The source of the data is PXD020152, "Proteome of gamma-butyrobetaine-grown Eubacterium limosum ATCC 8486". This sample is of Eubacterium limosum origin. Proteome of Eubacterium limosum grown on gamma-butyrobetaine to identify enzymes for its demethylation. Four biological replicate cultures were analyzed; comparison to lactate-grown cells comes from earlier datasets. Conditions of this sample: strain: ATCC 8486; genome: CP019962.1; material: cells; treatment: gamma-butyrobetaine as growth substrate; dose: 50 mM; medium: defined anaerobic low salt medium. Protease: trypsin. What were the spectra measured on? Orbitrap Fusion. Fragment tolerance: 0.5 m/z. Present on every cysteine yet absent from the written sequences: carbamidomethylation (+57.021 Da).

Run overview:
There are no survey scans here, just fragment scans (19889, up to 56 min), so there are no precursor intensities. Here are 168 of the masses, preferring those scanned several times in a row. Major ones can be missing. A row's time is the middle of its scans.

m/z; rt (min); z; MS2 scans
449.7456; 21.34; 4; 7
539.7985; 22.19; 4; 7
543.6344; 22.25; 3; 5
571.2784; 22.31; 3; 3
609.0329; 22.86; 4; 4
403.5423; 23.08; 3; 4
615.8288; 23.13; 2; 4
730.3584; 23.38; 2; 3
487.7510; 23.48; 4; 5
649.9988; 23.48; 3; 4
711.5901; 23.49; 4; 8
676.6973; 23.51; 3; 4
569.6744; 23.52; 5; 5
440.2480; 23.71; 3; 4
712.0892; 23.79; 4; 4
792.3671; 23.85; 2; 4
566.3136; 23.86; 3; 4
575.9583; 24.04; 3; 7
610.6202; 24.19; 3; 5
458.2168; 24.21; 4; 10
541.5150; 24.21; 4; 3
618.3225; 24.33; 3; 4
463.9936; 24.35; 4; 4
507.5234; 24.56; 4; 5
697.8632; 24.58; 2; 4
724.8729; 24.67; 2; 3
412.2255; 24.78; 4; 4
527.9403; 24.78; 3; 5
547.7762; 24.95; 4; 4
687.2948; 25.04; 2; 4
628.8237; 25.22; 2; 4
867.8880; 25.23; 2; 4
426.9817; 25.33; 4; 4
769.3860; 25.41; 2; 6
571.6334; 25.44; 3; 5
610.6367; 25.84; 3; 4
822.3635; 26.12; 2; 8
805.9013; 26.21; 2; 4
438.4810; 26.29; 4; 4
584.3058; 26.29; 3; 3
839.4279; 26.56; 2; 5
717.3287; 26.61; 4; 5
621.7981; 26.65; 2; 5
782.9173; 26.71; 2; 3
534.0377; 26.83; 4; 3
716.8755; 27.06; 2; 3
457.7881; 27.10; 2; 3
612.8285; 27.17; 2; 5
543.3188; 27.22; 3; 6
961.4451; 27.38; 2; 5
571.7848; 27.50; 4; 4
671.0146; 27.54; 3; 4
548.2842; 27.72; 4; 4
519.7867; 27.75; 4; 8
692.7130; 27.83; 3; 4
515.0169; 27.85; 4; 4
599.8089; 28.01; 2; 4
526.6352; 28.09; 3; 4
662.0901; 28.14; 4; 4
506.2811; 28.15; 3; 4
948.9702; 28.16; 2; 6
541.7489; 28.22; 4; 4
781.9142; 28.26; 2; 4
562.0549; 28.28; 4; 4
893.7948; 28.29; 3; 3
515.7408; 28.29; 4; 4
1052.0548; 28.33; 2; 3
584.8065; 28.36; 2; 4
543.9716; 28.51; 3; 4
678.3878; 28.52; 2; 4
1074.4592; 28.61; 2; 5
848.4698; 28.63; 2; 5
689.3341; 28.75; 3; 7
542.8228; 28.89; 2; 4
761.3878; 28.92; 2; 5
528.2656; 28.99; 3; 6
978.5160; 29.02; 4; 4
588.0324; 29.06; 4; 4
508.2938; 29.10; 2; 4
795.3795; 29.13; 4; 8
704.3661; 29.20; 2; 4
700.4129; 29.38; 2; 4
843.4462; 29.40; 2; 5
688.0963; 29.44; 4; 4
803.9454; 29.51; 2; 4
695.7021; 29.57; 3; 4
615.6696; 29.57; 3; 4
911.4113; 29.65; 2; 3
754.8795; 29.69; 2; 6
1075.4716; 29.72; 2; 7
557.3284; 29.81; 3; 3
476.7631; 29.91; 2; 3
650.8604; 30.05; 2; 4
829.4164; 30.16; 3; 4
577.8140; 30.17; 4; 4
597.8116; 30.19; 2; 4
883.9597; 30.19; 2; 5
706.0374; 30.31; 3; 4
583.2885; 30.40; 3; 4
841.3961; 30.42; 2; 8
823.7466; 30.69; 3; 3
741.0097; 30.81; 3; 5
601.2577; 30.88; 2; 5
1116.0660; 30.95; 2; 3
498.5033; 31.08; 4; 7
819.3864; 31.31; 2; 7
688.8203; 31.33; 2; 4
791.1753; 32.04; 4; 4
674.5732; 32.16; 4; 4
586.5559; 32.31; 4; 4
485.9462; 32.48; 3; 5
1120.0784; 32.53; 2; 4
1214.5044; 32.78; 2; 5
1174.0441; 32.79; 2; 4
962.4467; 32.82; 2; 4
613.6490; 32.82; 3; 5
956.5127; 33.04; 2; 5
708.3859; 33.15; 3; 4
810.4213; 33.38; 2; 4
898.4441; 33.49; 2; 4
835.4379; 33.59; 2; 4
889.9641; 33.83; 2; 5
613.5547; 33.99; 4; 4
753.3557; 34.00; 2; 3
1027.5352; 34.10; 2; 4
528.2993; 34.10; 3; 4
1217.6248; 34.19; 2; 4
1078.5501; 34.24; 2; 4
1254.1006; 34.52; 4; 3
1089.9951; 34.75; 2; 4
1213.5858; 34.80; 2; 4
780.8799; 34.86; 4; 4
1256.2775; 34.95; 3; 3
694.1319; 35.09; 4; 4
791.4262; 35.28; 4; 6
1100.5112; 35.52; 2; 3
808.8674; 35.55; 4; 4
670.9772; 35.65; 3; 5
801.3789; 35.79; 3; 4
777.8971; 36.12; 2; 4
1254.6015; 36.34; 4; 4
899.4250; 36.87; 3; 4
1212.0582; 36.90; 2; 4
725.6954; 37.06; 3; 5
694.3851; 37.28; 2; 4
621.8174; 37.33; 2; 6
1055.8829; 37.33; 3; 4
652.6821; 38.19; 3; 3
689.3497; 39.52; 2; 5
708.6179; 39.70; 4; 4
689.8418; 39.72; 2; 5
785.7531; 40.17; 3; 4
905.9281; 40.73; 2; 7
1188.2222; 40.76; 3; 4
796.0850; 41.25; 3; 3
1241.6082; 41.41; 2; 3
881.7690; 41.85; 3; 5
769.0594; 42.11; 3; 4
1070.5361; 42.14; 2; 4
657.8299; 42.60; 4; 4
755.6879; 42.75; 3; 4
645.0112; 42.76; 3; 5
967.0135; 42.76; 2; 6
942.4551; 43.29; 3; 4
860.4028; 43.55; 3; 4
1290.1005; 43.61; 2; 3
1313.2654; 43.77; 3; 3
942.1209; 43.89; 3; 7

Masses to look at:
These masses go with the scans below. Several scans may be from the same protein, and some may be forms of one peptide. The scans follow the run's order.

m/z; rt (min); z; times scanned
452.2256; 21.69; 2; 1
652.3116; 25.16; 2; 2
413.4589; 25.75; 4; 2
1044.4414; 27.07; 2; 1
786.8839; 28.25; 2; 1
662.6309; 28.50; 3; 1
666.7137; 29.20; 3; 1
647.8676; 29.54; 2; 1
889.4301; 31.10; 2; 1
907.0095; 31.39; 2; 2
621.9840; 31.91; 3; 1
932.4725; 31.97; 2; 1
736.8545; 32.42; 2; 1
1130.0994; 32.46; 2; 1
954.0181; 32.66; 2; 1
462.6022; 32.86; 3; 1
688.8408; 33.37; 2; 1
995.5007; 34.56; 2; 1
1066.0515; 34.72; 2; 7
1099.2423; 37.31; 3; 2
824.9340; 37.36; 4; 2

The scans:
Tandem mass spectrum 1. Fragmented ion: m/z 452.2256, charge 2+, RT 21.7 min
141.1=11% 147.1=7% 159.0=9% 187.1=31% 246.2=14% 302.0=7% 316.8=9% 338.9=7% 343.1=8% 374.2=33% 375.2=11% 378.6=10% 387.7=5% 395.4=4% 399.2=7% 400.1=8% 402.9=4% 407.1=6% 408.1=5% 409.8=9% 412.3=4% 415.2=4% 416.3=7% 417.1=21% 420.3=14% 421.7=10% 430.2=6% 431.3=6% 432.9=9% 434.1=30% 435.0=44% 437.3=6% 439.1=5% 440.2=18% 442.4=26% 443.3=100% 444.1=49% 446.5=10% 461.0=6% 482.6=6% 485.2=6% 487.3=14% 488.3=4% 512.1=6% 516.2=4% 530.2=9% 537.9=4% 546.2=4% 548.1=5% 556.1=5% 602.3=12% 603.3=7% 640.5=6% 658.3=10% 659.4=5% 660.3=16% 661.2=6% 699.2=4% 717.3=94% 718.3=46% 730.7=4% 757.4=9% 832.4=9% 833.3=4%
Candidate peptides:
- ADDDLGAVK - very strong
Protein: Uncharacterized protein (B2M23_10745, A0AAC9W3K5)
Fragment annotation: y1 +K (147.1); y2 +V (246.2); y4 +GA (374.2); y5 +L (487.3); y6 +D (602.3); y7 +D (717.3); y8 +D (832.4); b2 +AD (187.1); b3 +D (302.0); b4 +D (417.1); b5 +L (530.2); b7 +GA (658.3); b8 +V (757.4); b5-H2O (512.1); a2 (159.0); p-H2O(2+) (443.3); p-NH3(2+) (444.1); y4 isotope (375.2); y5 isotope (488.3); b7 isotope (659.4); y7 isotope (718.3); y8 isotope (833.3)

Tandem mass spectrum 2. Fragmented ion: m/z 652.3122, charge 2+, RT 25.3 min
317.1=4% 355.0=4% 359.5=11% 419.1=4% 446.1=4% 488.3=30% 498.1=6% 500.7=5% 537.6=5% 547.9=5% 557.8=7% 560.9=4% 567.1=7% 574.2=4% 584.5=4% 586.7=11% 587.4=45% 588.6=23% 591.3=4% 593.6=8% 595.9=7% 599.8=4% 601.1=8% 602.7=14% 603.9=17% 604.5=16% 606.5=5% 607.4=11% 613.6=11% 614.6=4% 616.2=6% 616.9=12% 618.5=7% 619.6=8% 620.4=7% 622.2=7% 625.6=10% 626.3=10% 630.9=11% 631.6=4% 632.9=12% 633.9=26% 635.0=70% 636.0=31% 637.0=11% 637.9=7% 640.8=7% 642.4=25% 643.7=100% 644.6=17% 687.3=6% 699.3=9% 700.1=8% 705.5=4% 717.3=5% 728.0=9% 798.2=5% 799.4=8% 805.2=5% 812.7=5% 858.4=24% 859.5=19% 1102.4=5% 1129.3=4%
Candidate peptides:
- SNDEN(deam)GVVEAIR - strong
Protein: HAD family hydrolase (B2M23_10175, A0AAC9QU02)
Fragment annotation: y3 +AIR (359.5); y4 +E (488.3); y5 +V (587.4); y8 +N(deam)GV (858.4); y10 +DE (1102.4); b3 +SND (317.1); b4 +E (446.1); b7 +N(deam)GV (717.3); b6-NH3 (601.1); b7-H2O (699.3); b8-H2O (798.2); b8-NH3 (799.4); p-H2O(2+) (643.7); y5 isotope (588.6)

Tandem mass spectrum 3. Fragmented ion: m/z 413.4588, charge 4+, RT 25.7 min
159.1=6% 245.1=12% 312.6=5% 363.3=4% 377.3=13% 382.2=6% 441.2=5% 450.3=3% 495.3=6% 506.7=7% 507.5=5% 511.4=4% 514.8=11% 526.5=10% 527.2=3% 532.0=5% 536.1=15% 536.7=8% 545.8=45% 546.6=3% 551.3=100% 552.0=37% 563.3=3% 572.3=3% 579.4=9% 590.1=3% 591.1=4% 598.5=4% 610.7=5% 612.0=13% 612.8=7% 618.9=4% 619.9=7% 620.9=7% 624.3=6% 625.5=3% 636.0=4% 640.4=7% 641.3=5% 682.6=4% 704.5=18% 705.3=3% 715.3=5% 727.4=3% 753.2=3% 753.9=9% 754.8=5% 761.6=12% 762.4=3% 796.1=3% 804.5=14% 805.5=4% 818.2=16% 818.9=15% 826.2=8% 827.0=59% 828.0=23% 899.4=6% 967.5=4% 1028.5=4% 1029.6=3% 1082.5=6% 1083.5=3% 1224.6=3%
Candidate peptides:
- QMIHIMQEELHNK - strong
Protein: histidine kinase (B2M23_06115, A0A0U3FTR4)
Fragment annotation: y4 (511.4); y5 +E (640.4); y8 +MQE (1028.5); y8(2+) (514.8); y12(2+) (761.6)

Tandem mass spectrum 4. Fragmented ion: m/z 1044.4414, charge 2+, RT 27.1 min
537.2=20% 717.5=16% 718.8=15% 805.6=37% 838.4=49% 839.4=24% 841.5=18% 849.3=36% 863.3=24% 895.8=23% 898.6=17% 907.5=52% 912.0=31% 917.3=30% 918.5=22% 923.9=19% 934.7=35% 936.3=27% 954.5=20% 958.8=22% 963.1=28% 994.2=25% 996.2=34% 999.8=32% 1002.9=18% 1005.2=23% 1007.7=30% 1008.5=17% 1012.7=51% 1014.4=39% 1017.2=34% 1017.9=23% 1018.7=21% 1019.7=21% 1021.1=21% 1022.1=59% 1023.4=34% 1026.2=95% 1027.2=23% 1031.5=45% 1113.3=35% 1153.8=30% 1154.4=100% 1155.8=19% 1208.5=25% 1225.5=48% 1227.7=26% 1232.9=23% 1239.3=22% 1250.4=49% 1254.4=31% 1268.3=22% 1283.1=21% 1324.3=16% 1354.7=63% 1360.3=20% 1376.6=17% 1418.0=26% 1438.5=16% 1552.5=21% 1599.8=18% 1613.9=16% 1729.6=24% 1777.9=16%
Candidate peptides:
- TQEMDEEASNDSTINEFK - very strong
Protein: Uncharacterized protein (B2M23_10745, A0AAC9W3K5)
Fragment annotation: y4 (537.2); y7 +STI (838.4); y10 +SND (1154.4); y11 +A (1225.5); y12 +E (1354.7); y15 +MDE (1729.6); y17(2+) +QE (994.2); b7 (863.3); b11 (1250.4); b13 +ST (1438.5); y11-NH3 (1208.5); b8-NH3 (917.3); y7 isotope (839.4); b8-NH3 isotope (918.5)

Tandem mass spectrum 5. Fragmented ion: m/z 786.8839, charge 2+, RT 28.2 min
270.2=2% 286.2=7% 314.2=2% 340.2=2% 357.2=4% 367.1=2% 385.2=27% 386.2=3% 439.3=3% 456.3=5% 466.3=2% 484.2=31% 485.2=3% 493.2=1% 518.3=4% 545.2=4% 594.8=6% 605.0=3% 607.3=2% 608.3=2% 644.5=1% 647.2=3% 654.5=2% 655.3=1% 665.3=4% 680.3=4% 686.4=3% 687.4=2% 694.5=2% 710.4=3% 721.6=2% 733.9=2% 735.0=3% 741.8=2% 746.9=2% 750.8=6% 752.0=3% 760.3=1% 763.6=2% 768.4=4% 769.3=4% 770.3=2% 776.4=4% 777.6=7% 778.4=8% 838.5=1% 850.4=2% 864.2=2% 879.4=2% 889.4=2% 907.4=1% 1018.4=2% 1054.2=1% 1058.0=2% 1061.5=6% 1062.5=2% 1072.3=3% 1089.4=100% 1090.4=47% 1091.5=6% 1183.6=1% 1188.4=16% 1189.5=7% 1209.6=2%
Candidate peptides:
- VDAVVPIENDMNEK - very strong
Protein: Uncharacterized protein (B2M23_10745, A0AAC9W3K5)
Fragment annotation: y7 (879.4); y9 +PI (1089.4); y9(2+) (545.2); y10 +V (1188.4); y10(2+) (594.8); b3 +VDA (286.2); b4 +V (385.2); b5 +V (484.2); b7 +PI (694.5); b4-H2O (367.1); a4 (357.2); a5 (456.3); b4 isotope (386.2); b5 isotope (485.2); y9 isotope (1090.4); y10 isotope (1189.5)

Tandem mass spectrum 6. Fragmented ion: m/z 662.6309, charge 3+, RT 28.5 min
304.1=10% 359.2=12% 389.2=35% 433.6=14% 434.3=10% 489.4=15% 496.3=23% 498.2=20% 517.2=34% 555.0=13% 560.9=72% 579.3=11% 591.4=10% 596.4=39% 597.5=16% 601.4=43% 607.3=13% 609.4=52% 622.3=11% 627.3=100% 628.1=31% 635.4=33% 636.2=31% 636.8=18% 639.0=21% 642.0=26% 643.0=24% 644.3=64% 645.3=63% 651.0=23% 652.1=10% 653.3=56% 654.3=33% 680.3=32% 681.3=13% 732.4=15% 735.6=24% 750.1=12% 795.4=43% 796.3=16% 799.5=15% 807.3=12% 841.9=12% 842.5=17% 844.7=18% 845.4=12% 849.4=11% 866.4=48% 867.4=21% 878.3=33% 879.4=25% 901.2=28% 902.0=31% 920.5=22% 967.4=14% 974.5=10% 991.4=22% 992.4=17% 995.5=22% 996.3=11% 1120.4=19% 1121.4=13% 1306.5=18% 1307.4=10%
Candidate peptides:
- IDNYEDQIEADYQNQK - very strong
Protein: Uncharacterized protein (B2M23_10745, A0AAC9W3K5)
Fragment annotation: y3 +NQK (389.2); y4 +Q (517.2); y5 +Y (680.3); y6 +D (795.4); y7 +A (866.4); y8 +E (995.5); y8(2+) (498.2); y9(2+) +I (555.0); b6 (750.1); b7 +Q (878.3); b8 +I (991.4); b8(2+) (496.3); b9 +E (1120.4); b9(2+) (560.9); b10(2+) +A (596.4); b11 +D (1306.5); b12(2+) +Y (735.6); b13(2+) +Q (799.5); b15(2+) +NQ (920.5); y8-H2O(2+) (489.4); y5 isotope (681.3); y6 isotope (796.3); y7 isotope (867.4); b8 isotope (992.4); y8 isotope (996.3); b9 isotope (1121.4); b11 isotope (1307.4)

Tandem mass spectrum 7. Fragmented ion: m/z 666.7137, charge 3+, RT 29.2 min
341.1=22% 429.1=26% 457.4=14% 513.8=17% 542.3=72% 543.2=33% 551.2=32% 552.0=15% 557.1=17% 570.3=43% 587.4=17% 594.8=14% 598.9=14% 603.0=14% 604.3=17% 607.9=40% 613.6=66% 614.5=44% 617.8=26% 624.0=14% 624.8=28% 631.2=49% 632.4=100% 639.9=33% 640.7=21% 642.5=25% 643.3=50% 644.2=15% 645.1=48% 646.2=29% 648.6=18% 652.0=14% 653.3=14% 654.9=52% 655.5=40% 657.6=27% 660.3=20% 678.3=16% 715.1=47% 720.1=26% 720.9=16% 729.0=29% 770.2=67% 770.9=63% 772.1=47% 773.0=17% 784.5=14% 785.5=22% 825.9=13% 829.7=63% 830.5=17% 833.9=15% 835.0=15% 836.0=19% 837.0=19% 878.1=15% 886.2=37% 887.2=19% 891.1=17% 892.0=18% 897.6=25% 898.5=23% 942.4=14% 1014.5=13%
Candidate peptides:
- GKITGITILSQNETPGLGAK - very strong
Protein: Ion-translocating oxidoreductase complex subunit G (rnfG, A0AAC9QY81)
Fragment annotation: y6 (542.3); y7 +T (643.3); y10 +QNE (1014.5); y11(2+) +S (551.2); y12(2+) +L (607.9); y14(2+) +TI (715.1); b6 (570.3); b8 +TI (784.5); b9 +L (897.6); b12(2+) +SQN (613.6); b13(2+) +E (678.3); b14(2+) +T (729.0); b18(2+) (891.1); y6 isotope (543.2); y7 isotope (644.2)

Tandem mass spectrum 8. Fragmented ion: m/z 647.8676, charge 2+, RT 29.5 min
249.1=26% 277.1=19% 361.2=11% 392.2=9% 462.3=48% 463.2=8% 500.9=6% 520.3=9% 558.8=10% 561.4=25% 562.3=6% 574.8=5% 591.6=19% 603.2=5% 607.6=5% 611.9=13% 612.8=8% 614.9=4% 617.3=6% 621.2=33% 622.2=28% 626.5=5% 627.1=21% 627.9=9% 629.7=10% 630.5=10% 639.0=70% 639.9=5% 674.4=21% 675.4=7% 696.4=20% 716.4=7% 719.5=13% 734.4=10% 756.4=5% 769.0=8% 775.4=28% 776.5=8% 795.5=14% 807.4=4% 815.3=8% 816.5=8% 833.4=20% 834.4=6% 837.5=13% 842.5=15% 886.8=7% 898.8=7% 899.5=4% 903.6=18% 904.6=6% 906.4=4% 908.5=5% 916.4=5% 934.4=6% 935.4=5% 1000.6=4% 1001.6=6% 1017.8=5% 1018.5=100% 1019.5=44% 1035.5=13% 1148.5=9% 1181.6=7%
Candidate peptides:
- LYDQTLVTTLK - very strong
Protein: histidine kinase (B2M23_06115, A0A0U3FTR4)
Fragment annotation: y3 +TLK (361.2); y4 +T (462.3); y5 +V (561.4); y6 +L (674.4); y7 +T (775.4); y8 +Q (903.6); y9 +D (1018.5); y10 +Y (1181.6); y10(2+) (591.6); b2 +LY (277.1); b3 +D (392.2); b4 +Q (520.3); b5 +T (621.2); b6 +L (734.4); b7 +V (833.4); b8 +T (934.4); b9 +T (1035.5); b10 +L (1148.5); y9-H2O (1000.6); y9-NH3 (1001.6); b5-H2O (603.2); b6-H2O (716.4); b7-H2O (815.3); b8-H2O (916.4); a2 (249.1); a8 (906.4); p-H2O(2+) (639.0); y4 isotope (463.2); y5 isotope (562.3); y6 isotope (675.4); y7 isotope (776.5); b7 isotope (834.4); y8 isotope (904.6); b8 isotope (935.4); y9 isotope (1019.5)

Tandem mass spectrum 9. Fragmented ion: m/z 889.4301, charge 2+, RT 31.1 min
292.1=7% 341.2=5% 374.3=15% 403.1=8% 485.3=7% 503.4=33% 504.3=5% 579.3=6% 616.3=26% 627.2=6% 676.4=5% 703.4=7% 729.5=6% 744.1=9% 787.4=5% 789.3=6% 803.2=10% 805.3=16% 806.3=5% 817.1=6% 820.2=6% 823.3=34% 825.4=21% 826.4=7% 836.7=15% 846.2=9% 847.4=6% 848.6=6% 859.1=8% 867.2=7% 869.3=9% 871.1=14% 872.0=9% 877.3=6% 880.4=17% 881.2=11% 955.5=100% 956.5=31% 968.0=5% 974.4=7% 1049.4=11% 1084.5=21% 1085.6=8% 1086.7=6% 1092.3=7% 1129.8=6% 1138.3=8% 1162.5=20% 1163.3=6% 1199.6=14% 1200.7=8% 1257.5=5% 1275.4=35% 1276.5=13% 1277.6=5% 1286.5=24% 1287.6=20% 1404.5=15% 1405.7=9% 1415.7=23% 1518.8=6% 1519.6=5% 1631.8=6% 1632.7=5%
Candidate peptides:
- GAYAESDEPELLENIK - very strong
Protein: HAD family hydrolase (B2M23_10175, A0AAC9QU02)
Fragment annotation: y3 +NIK (374.3); y4 +E (503.4); y5 +L (616.3); y6 +L (729.5); y8 +PE (955.5); y9 +E (1084.5); y10 +D (1199.6); y11 +S (1286.5); y12 +E (1415.7); y13(2+) +A (744.1); y14(2+) +Y (825.4); b3 +GAY (292.1); b6 +AES (579.3); b8 +DE (823.3); b10 +PE (1049.4); b11 +L (1162.5); b12 +L (1275.4); b13 +E (1404.5); b14 +N (1518.8); y4-H2O (485.3); b7-H2O (676.4); b8-H2O (805.3); b12-H2O (1257.5); p-H2O(2+) (880.4); y4 isotope (504.3); b8-H2O isotope (806.3); y8 isotope (956.5); y9 isotope (1085.6); b11 isotope (1163.3); y10 isotope (1200.7); b12 isotope (1276.5); y11 isotope (1287.6); b13 isotope (1405.7); b14 isotope (1519.6)

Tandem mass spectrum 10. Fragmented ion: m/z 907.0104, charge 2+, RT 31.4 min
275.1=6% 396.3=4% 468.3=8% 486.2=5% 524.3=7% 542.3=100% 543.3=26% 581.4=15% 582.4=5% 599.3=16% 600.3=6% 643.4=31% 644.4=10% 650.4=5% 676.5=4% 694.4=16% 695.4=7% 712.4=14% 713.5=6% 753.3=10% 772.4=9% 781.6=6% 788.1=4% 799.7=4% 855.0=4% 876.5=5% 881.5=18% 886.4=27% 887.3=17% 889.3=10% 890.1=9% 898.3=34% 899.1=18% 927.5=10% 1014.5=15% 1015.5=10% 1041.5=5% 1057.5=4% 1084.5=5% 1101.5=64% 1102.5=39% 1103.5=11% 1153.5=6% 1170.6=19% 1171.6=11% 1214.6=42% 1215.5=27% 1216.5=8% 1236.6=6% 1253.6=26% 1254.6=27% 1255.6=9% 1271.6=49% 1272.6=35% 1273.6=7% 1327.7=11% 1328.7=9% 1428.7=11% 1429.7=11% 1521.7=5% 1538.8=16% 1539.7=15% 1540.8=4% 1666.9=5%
Relative to scan 7, this peptide measures about 185.11 Da lighter. The peaks in common include that scan's y6, y7 and y10. Moved by the same mass: that scan's b8 to 599.3 (b6 here), b9 to 712.4 (b7 here).
Candidate peptides:
- ITGITILSQNETPGLGAK - very strong
Protein: Ion-translocating oxidoreductase complex subunit G (rnfG, A0AAC9QY81)
Fragment annotation: y3 +GAK (275.1); y6 +PGL (542.3); y7 +T (643.4); y8 +E (772.4); y9 +N (886.4); y10 +Q (1014.5); y11 +S (1101.5); y12 +L (1214.6); y13 +I (1327.7); y14 +T (1428.7); b5 (486.2); b6 +I (599.3); b7 +L (712.4); b9 +SQ (927.5); b10 +N (1041.5); b11 +E (1170.6); b12 +T (1271.6); b15 +PGL (1538.8); b17 +GA (1666.9); y6-H2O (524.3); y11-NH3 (1084.5); b5-H2O (468.3); b6-H2O (581.4); b7-H2O (694.4); b11-NH3 (1153.5); b12-H2O (1253.6); b12-NH3 (1254.6); b15-NH3 (1521.7); p-H2O(2+) (898.3); y6 isotope (543.3); b6-H2O isotope (582.4); b6 isotope (600.3); y7 isotope (644.4); b7 isotope (713.5); y9 isotope (887.3); y10 isotope (1015.5); y11 isotope (1102.5); b11 isotope (1171.6); y12 isotope (1215.5); b12-NH3 isotope (1255.6); b12 isotope (1272.6); y13 isotope (1328.7); y14 isotope (1429.7); b15 isotope (1539.7)

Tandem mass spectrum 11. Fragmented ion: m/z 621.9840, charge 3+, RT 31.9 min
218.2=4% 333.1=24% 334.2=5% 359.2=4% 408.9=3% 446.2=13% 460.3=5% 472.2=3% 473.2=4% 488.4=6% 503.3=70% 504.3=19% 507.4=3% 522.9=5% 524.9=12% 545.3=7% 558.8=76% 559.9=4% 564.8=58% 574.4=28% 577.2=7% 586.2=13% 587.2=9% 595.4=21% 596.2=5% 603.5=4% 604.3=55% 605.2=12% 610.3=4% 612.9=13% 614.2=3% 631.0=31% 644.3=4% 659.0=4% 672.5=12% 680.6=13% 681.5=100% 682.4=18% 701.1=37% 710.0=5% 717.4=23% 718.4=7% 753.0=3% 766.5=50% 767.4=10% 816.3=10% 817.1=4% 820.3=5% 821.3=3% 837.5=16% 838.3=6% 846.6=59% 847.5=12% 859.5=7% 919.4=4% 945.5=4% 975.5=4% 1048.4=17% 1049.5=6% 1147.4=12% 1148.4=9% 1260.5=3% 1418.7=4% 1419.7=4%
Candidate peptides:
- TAPSGYGGEVEVLTGIDAK - very strong
Protein: Ion-translocating oxidoreductase complex subunit G (rnfG, A0AAC9QY81)
Fragment annotation: y2 +AK (218.2); y3 +D (333.1); y4 +I (446.2); y5 +G (503.3); y6 +T (604.3); y7 +L (717.4); y7(2+) (359.2); y8 +V (816.3); y8(2+) (408.9); y9 +E (945.5); y9(2+) (473.2); y10(2+) +V (522.9); y13(2+) +GGE (644.3); y17(2+) (846.6); b6 (577.2); b9 +GGE (820.3); b10 +V (919.4); b10(2+) (460.3); b11 +E (1048.4); b11(2+) (524.9); b12 +V (1147.4); b12(2+) (574.4); b13 +L (1260.5); b13(2+) (631.0); b14(2+) +T (681.5); b15 +G (1418.7); b15(2+) (710.0); b16(2+) +I (766.5); b18(2+) +DA (859.5); y17-H2O(2+) (837.5); b14-H2O(2+) (672.5); b15-H2O(2+) (701.1); y5 isotope (504.3); y6 isotope (605.2); y7 isotope (718.4); y8 isotope (817.1); b11 isotope (1049.5); b12 isotope (1148.4); b15 isotope (1419.7)

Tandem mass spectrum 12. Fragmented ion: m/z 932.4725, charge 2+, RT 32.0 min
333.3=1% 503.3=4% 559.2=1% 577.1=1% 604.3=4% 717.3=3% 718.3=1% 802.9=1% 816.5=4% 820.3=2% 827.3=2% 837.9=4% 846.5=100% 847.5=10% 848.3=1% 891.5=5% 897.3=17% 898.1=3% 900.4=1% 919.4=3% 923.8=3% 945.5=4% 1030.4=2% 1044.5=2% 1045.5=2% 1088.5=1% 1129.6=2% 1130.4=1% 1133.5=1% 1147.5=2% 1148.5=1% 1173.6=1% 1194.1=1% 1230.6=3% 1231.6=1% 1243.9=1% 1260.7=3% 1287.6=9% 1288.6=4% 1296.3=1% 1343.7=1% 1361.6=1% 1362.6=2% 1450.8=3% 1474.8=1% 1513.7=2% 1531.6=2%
Same neutral mass as scan 11, at another charge and at about the same time. Shared peaks include that scan's b12, b13, y5, y6, y7, y8, y9 and y17(2+).
Candidate peptides:
- TAPSGYGGEVEVLTGIDAK - very strong
Protein: Ion-translocating oxidoreductase complex subunit G (rnfG, A0AAC9QY81)
Fragment annotation: y5 (503.3); y6 +T (604.3); y7 +L (717.3); y8 +V (816.5); y9 +E (945.5); y12 +GEV (1230.6); y13 +G (1287.6); y14 +Y (1450.8); y17(2+) +PSG (846.5); b10 (919.4); b12 +EV (1147.5); b13 +L (1260.7); b14 +T (1361.6); b11-H2O (1030.4); b12-H2O (1129.6); a10 (891.5); y7 isotope (718.3); b12-H2O isotope (1130.4); b12 isotope (1148.5); y12 isotope (1231.6); y13 isotope (1288.6)

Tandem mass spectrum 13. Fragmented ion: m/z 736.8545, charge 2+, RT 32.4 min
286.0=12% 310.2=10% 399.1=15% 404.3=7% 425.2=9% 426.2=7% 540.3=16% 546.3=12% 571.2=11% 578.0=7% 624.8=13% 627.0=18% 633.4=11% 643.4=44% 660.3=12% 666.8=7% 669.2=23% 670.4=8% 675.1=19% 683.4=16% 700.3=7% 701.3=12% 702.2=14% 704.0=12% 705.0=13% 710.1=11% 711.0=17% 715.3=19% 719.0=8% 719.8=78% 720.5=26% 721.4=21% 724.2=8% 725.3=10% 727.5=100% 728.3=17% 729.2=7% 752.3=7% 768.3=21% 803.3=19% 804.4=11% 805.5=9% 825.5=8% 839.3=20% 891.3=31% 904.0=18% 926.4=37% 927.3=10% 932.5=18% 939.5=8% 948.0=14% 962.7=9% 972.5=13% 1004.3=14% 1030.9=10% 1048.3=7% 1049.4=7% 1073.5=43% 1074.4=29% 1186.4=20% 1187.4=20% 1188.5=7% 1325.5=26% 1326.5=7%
Candidate peptides: none found

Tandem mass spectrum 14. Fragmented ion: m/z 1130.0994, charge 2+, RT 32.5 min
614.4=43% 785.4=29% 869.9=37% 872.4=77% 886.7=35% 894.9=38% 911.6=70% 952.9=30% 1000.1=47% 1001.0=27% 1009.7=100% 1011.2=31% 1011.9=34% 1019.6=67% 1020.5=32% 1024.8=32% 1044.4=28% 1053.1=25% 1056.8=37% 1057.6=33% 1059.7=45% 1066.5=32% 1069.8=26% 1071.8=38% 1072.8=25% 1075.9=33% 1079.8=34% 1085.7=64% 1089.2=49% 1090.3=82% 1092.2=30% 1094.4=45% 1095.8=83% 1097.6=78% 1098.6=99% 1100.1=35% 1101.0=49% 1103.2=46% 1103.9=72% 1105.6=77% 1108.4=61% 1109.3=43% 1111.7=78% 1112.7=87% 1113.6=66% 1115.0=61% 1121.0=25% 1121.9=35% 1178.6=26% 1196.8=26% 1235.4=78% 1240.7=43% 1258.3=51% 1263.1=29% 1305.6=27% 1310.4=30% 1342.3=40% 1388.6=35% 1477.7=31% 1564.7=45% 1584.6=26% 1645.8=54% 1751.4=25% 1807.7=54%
Candidate peptides:
- KLPLGSVSELTDFSGNPELQK - very strong
Protein: histidine kinase (B2M23_06115, A0A0U3FTR4)
Fragment annotation: y5 (614.4); y7 +GN (785.4); y8 +S (872.4); y9 +F (1019.6); y11 +TD (1235.4); y13 +EL (1477.7); y14 +S (1564.7); y17 +GSV (1807.7); y19(2+) +PL (1009.7); b9 (911.6); b12 +LTD (1240.7); b16 (1645.8); p-H2O(2+) (1121.0); y9 isotope (1020.5)

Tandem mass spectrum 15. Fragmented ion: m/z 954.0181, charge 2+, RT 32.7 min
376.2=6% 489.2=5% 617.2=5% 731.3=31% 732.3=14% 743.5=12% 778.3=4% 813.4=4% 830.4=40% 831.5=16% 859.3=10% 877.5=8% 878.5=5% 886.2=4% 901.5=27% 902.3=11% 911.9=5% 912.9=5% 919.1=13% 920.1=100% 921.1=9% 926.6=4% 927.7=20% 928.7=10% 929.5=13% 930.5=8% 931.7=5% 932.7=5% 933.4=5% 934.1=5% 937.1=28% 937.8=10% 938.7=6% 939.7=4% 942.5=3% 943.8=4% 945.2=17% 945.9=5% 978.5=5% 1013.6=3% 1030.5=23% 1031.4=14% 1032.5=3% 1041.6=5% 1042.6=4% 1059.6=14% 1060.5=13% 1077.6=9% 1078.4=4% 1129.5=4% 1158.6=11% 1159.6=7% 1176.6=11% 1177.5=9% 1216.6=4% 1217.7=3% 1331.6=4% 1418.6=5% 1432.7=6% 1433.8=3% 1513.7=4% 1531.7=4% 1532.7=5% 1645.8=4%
Candidate peptides:
- LYVVTDSVTVVNQLNSR - very strong
Protein: DeoR/GlpR family DNA-binding transcription regulator (B2M23_18280, A0AAC9QX64)
Fragment annotation: y4 (489.2); y5 +Q (617.2); y6 +N (731.3); y7 +V (830.4); y8 +V (929.5); y9 +T (1030.5); y10 +V (1129.5); y11 +S (1216.6); y12 +D (1331.6); y13 +T (1432.7); b7 (778.3); b8 +V (877.5); b9 +T (978.5); b10 +V (1077.6); b11 +V (1176.6); b13 +NQ (1418.6); b15 +LN (1645.8); y7-NH3 (813.4); y9-NH3 (1013.6); b8-H2O (859.3); b10-H2O (1059.6); b11-H2O (1158.6); p-H2O(2+) (945.2); y6 isotope (732.3); y7 isotope (831.5); b8 isotope (878.5); y8 isotope (930.5); y9 isotope (1031.4); b10 isotope (1078.4); b11-H2O isotope (1159.6); b11 isotope (1177.5); y11 isotope (1217.7); y13 isotope (1433.8)

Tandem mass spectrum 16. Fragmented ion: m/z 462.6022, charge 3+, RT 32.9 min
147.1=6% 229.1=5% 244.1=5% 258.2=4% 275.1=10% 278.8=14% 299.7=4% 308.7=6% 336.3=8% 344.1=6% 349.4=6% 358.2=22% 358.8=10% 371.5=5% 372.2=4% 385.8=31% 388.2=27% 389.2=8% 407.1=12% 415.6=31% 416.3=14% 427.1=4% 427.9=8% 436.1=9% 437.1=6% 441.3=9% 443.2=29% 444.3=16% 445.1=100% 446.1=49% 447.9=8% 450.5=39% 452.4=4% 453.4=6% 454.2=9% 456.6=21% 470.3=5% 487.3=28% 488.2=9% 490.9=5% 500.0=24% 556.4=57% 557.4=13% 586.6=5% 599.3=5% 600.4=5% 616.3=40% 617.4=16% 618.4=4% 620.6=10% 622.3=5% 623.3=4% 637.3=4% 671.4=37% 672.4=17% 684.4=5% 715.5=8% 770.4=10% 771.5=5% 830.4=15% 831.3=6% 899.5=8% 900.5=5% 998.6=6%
Candidate peptides:
- ITDIIDVEVLQK - very strong
Protein: histidine kinase (B2M23_06115, A0A0U3FTR4)
Fragment annotation: y1 +K (147.1); y2 +Q (275.1); y3 +L (388.2); y4 +V (487.3); y4(2+) (244.1); y5 +E (616.3); y5(2+) (308.7); y6 +V (715.5); y6(2+) (358.2); y7 +D (830.4); y7(2+) (415.6); b4 (443.2); b5(2+) +I (278.8); b6 +D (671.4); b6(2+) (336.3); b7 +V (770.4); b7(2+) (385.8); b8 +E (899.5); b8(2+) (450.5); b9 +V (998.6); b9(2+) (500.0); b11(2+) +LQ (620.6); y2-NH3 (258.2); y4-NH3 (470.3); y5-NH3 (599.3); b8-H2O(2+) (441.3); b10(2+) or b5 (556.4); p-H2O(3+) (456.6); y3 isotope (389.2); y4 isotope (488.2); y5 isotope (617.4); b6 isotope (672.4); b7 isotope (771.5); y7 isotope (831.3); b8 isotope (900.5)

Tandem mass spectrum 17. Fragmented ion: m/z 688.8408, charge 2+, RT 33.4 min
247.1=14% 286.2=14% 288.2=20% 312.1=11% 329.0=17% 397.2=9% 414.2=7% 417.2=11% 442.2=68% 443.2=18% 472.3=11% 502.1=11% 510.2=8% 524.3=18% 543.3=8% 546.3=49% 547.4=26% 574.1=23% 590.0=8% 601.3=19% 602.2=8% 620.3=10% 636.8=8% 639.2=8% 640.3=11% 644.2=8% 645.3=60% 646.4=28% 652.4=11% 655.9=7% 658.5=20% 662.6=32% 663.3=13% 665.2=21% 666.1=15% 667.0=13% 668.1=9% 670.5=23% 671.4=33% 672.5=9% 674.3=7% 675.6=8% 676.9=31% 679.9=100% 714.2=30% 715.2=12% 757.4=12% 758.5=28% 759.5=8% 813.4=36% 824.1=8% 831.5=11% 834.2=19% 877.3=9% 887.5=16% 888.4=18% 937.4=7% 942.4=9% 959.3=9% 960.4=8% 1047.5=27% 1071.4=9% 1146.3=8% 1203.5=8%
Candidate peptides:
- ETVCEIVEEIR - very strong
Protein: HAD family hydrolase (B2M23_10175, A0AAC9QU02)
Fragment annotation: y2 +IR (288.2); y3 +E (417.2); y4 +E (546.3); y5 +V (645.3); y6 +I (758.5); y7 +E (887.5); y8 +C (1047.5); y8(2+) (524.3); y9(2+) +V (574.1); b7 (831.5); b8 +E (960.4); b3-H2O (312.1); b4-H2O (472.3); b5-H2O (601.3); b7-H2O (813.4); b8-H2O (942.4); b9-H2O (1071.4); p-H2O(2+) (679.9); b5-H2O isotope (602.2); y5 isotope (646.4); y6 isotope (759.5)

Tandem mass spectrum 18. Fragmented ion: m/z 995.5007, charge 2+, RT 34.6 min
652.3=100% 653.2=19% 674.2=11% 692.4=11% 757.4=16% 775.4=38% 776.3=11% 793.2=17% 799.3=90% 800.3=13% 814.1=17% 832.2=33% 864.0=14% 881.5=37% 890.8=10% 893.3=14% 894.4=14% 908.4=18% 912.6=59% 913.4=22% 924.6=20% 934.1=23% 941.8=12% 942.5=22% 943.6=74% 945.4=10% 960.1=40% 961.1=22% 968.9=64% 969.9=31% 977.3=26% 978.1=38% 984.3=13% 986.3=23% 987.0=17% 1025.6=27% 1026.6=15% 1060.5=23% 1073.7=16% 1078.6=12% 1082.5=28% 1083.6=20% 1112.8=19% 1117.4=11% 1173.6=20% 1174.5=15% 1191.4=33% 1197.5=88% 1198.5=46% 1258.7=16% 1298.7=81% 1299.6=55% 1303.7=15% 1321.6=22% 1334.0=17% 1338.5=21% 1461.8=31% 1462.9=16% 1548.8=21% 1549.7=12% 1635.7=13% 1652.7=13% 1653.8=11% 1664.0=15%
Candidate peptides:
- EVVNSYTN(deam)GLLFSQVYR - very strong
Protein: DUF2284 domain-containing protein (B2M23_01425, A0AAC9W1V9)
Fragment annotation: y5 (652.3); y6 +F (799.3); y7 +L (912.6); y8 +L (1025.6); y9 +G (1082.5); y10 +N(deam) (1197.5); y11 +T (1298.7); y12 +Y (1461.8); y13 +S (1548.8); y14(2+) +N (832.2); y15(2+) +V (881.5); b6 (692.4); b7 +T (793.2); b8 +N(deam) (908.4); b10 +GL (1078.6); b11 +L (1191.4); b12 +F (1338.5); b15 +SQV (1652.7); b6-H2O (674.2); b10-H2O (1060.5); b11-H2O (1173.6); b12-NH3 (1321.6); b15-NH3 (1635.7); p-H2O(2+) (986.3); y5 isotope (653.2); y6 isotope (800.3); y7 isotope (913.4); y8 isotope (1026.6); y9 isotope (1083.6); y10 isotope (1198.5); y11 isotope (1299.6); y12 isotope (1462.9); y13 isotope (1549.7); b15 isotope (1653.8)

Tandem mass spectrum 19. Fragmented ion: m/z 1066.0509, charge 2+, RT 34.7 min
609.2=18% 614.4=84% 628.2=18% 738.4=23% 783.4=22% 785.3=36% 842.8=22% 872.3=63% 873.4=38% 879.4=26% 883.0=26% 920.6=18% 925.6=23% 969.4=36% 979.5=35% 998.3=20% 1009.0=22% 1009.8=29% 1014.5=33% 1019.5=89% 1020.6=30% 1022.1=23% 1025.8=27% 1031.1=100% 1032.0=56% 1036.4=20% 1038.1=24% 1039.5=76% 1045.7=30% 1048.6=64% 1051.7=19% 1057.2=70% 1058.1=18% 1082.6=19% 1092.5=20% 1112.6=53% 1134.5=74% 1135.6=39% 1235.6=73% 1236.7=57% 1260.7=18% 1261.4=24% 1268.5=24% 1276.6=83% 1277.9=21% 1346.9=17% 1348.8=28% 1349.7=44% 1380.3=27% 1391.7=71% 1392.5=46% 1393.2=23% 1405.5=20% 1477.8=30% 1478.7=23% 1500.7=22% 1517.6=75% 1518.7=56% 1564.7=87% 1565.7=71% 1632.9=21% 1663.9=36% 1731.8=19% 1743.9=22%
Relative to scan 14, this peptide measures about 128.10 Da lighter. Shared peaks include that scan's y5, y7, y8, y9, y11, y13, y14 and y19(2+). Shifted by that mass: scan 14's b9 to 783.4 (b8 here), b12 to 1112.6 (b11 here), b16 to 1517.6 (b15 here).
Candidate peptides:
- LPLGSVSELTDFSGNPELQK - very strong
Protein: histidine kinase (B2M23_06115, A0A0U3FTR4)
Fragment annotation: y5 (614.4); y7 +GN (785.3); y8 +S (872.3); y9 +F (1019.5); y10 +D (1134.5); y11 +T (1235.6); y12 +L (1348.8); y13 +E (1477.8); y14 +S (1564.7); y15 +V (1663.9); y19(2+) (1009.8); b8 (783.4); b11 +LTD (1112.6); b13 +FS (1346.9); b15 +GN (1517.6); b17 +PE (1743.9); b10-H2O (979.5); b15-NH3 (1500.7); p-H2O(2+) (1057.2); y8 isotope (873.4); y9 isotope (1020.6); y10 isotope (1135.6); y11 isotope (1236.7); y13 isotope (1478.7); b15 isotope (1518.7); y14 isotope (1565.7)

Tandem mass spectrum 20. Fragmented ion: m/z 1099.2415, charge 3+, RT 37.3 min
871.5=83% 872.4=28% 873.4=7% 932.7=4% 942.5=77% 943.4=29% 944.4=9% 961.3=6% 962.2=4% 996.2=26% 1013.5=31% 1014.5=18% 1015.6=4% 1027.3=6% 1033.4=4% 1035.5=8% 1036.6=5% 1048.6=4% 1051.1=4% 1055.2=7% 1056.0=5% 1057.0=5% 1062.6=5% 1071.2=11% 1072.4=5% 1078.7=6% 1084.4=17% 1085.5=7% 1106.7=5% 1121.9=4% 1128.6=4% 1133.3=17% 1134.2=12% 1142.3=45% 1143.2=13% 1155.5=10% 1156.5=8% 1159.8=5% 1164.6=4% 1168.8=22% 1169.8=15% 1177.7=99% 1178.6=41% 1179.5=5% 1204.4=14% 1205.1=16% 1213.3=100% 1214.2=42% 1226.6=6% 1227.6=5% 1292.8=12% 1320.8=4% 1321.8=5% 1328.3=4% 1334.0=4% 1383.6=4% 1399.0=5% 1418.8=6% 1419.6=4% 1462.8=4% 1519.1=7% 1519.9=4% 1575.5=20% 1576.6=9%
Candidate peptides:
- QAVLPDADKFETVENIEAVAAAAAPNEASIIK - strong
Protein: Ion-translocating oxidoreductase complex subunit G (rnfG, A0AAC9QY81)
Fragment annotation: y8 (871.5); y9 +A (942.5); y10 +A (1013.5); y11 +A (1084.4); y12 +A (1155.5); y13 +A (1226.6); b19(2+) (1035.5); b20(2+) +A (1071.2); b22(2+) +AA (1142.3); b23(2+) +A (1177.7); b24(2+) +A (1213.3); b28(2+) (1418.8); b23-H2O(2+) (1168.8); b31(2+) or y31-H2O(2+) (1575.5); y8 isotope (872.4); y9 isotope (943.4); y10 isotope (1014.5); y12 isotope (1156.5); y13 isotope (1227.6)

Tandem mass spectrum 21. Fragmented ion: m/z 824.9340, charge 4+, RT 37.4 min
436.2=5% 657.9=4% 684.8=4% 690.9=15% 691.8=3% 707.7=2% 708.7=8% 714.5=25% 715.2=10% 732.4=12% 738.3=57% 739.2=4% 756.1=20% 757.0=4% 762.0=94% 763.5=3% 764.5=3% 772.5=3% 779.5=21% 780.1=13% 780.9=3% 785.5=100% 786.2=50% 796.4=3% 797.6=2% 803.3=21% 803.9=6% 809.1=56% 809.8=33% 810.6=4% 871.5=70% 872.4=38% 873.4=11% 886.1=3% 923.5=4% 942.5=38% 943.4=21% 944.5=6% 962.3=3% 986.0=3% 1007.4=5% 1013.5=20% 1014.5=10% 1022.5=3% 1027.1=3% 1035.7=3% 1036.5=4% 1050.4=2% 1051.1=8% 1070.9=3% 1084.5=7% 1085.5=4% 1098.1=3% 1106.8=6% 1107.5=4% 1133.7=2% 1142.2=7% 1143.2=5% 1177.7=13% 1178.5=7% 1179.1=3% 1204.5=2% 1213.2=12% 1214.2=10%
Candidate peptides:
- QAVLPDADKFETVENIEAVAAAAAPNEASIIK selected as M+1 - strong
Protein: Ion-translocating oxidoreductase complex subunit G (rnfG, A0AAC9QY81)
Fragment annotation: y8 (871.5); y9 +A (942.5); y10 +A (1013.5); y11 +A (1084.5); b18(2+) (986.0); b19(2+) +V (1035.7); b22(2+) +AAA (1142.2); b23(2+) +A (1177.7); b24(2+) +A (1213.2); y8 isotope (872.4); y9 isotope (943.4); y10 isotope (1014.5)

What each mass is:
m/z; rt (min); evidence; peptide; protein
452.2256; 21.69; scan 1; ADDDLGAVK; Uncharacterized protein (A0AAC9W3K5)
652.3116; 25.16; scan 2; SNDEN(deam)GVVEAIR; HAD family hydrolase (A0AAC9QU02)
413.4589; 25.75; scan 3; QMIHIMQEELHNK; histidine kinase (A0A0U3FTR4)
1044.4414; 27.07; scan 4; TQEMDEEASNDSTINEFK; Uncharacterized protein (A0AAC9W3K5)
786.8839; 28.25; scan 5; VDAVVPIENDMNEK; Uncharacterized protein (A0AAC9W3K5)
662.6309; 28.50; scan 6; IDNYEDQIEADYQNQK; Uncharacterized protein (A0AAC9W3K5)
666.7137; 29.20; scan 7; GKITGITILSQNETPGLGAK; rnfG
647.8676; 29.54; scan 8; LYDQTLVTTLK; histidine kinase (A0A0U3FTR4)
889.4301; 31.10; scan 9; GAYAESDEPELLENIK; HAD family hydrolase (A0AAC9QU02)
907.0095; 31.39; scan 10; ITGITILSQNETPGLGAK; rnfG
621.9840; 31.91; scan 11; TAPSGYGGEVEVLTGIDAK; rnfG
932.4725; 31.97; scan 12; TAPSGYGGEVEVLTGIDAK; rnfG
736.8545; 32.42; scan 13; no label; -
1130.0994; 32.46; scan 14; KLPLGSVSELTDFSGNPELQK; histidine kinase (A0A0U3FTR4)
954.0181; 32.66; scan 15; LYVVTDSVTVVNQLNSR; DeoR/GlpR family DNA-binding transcription regulator (A0AAC9QX64)
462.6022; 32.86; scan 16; ITDIIDVEVLQK; histidine kinase (A0A0U3FTR4)
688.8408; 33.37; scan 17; ETVCEIVEEIR; HAD family hydrolase (A0AAC9QU02)
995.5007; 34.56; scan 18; EVVNSYTN(deam)GLLFSQVYR; DUF2284 domain-containing protein (A0AAC9W1V9)
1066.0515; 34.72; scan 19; LPLGSVSELTDFSGNPELQK; histidine kinase (A0A0U3FTR4)
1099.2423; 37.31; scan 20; QAVLPDADKFETVENIEAVAAAAAPNEASIIK; rnfG
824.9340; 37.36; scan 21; QAVLPDADKFETVENIEAVAAAAAPNEASIIK selected as M+1; rnfG

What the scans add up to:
- Scans 1, 4, 5 and 6: 4 peptides of Uncharacterized protein (B2M23_10745, A0AAC9W3K5). These scans cover residues 39-56, 66-79, 97-112 and 128-136 of its 147 residues.
- Scans 2, 9 and 17: 3 peptides of HAD family hydrolase (B2M23_10175, A0AAC9QU02). These scans cover residues 85-95, 109-124 and 246-257 of its 261 residues.
- Scans 3, 8, 14, 16 and 19: 5 peptides of histidine kinase (B2M23_06115, A0A0U3FTR4). These scans cover residues 7-18, 121-152 and 172-184 of its 421 residues.
- Scans 7, 10, 11, 12, 20 and 21: 4 peptides of Ion-translocating oxidoreductase complex subunit G (rnfG, A0AAC9QY81). These scans cover residues 56-87 and 105-143 of its 209 residues.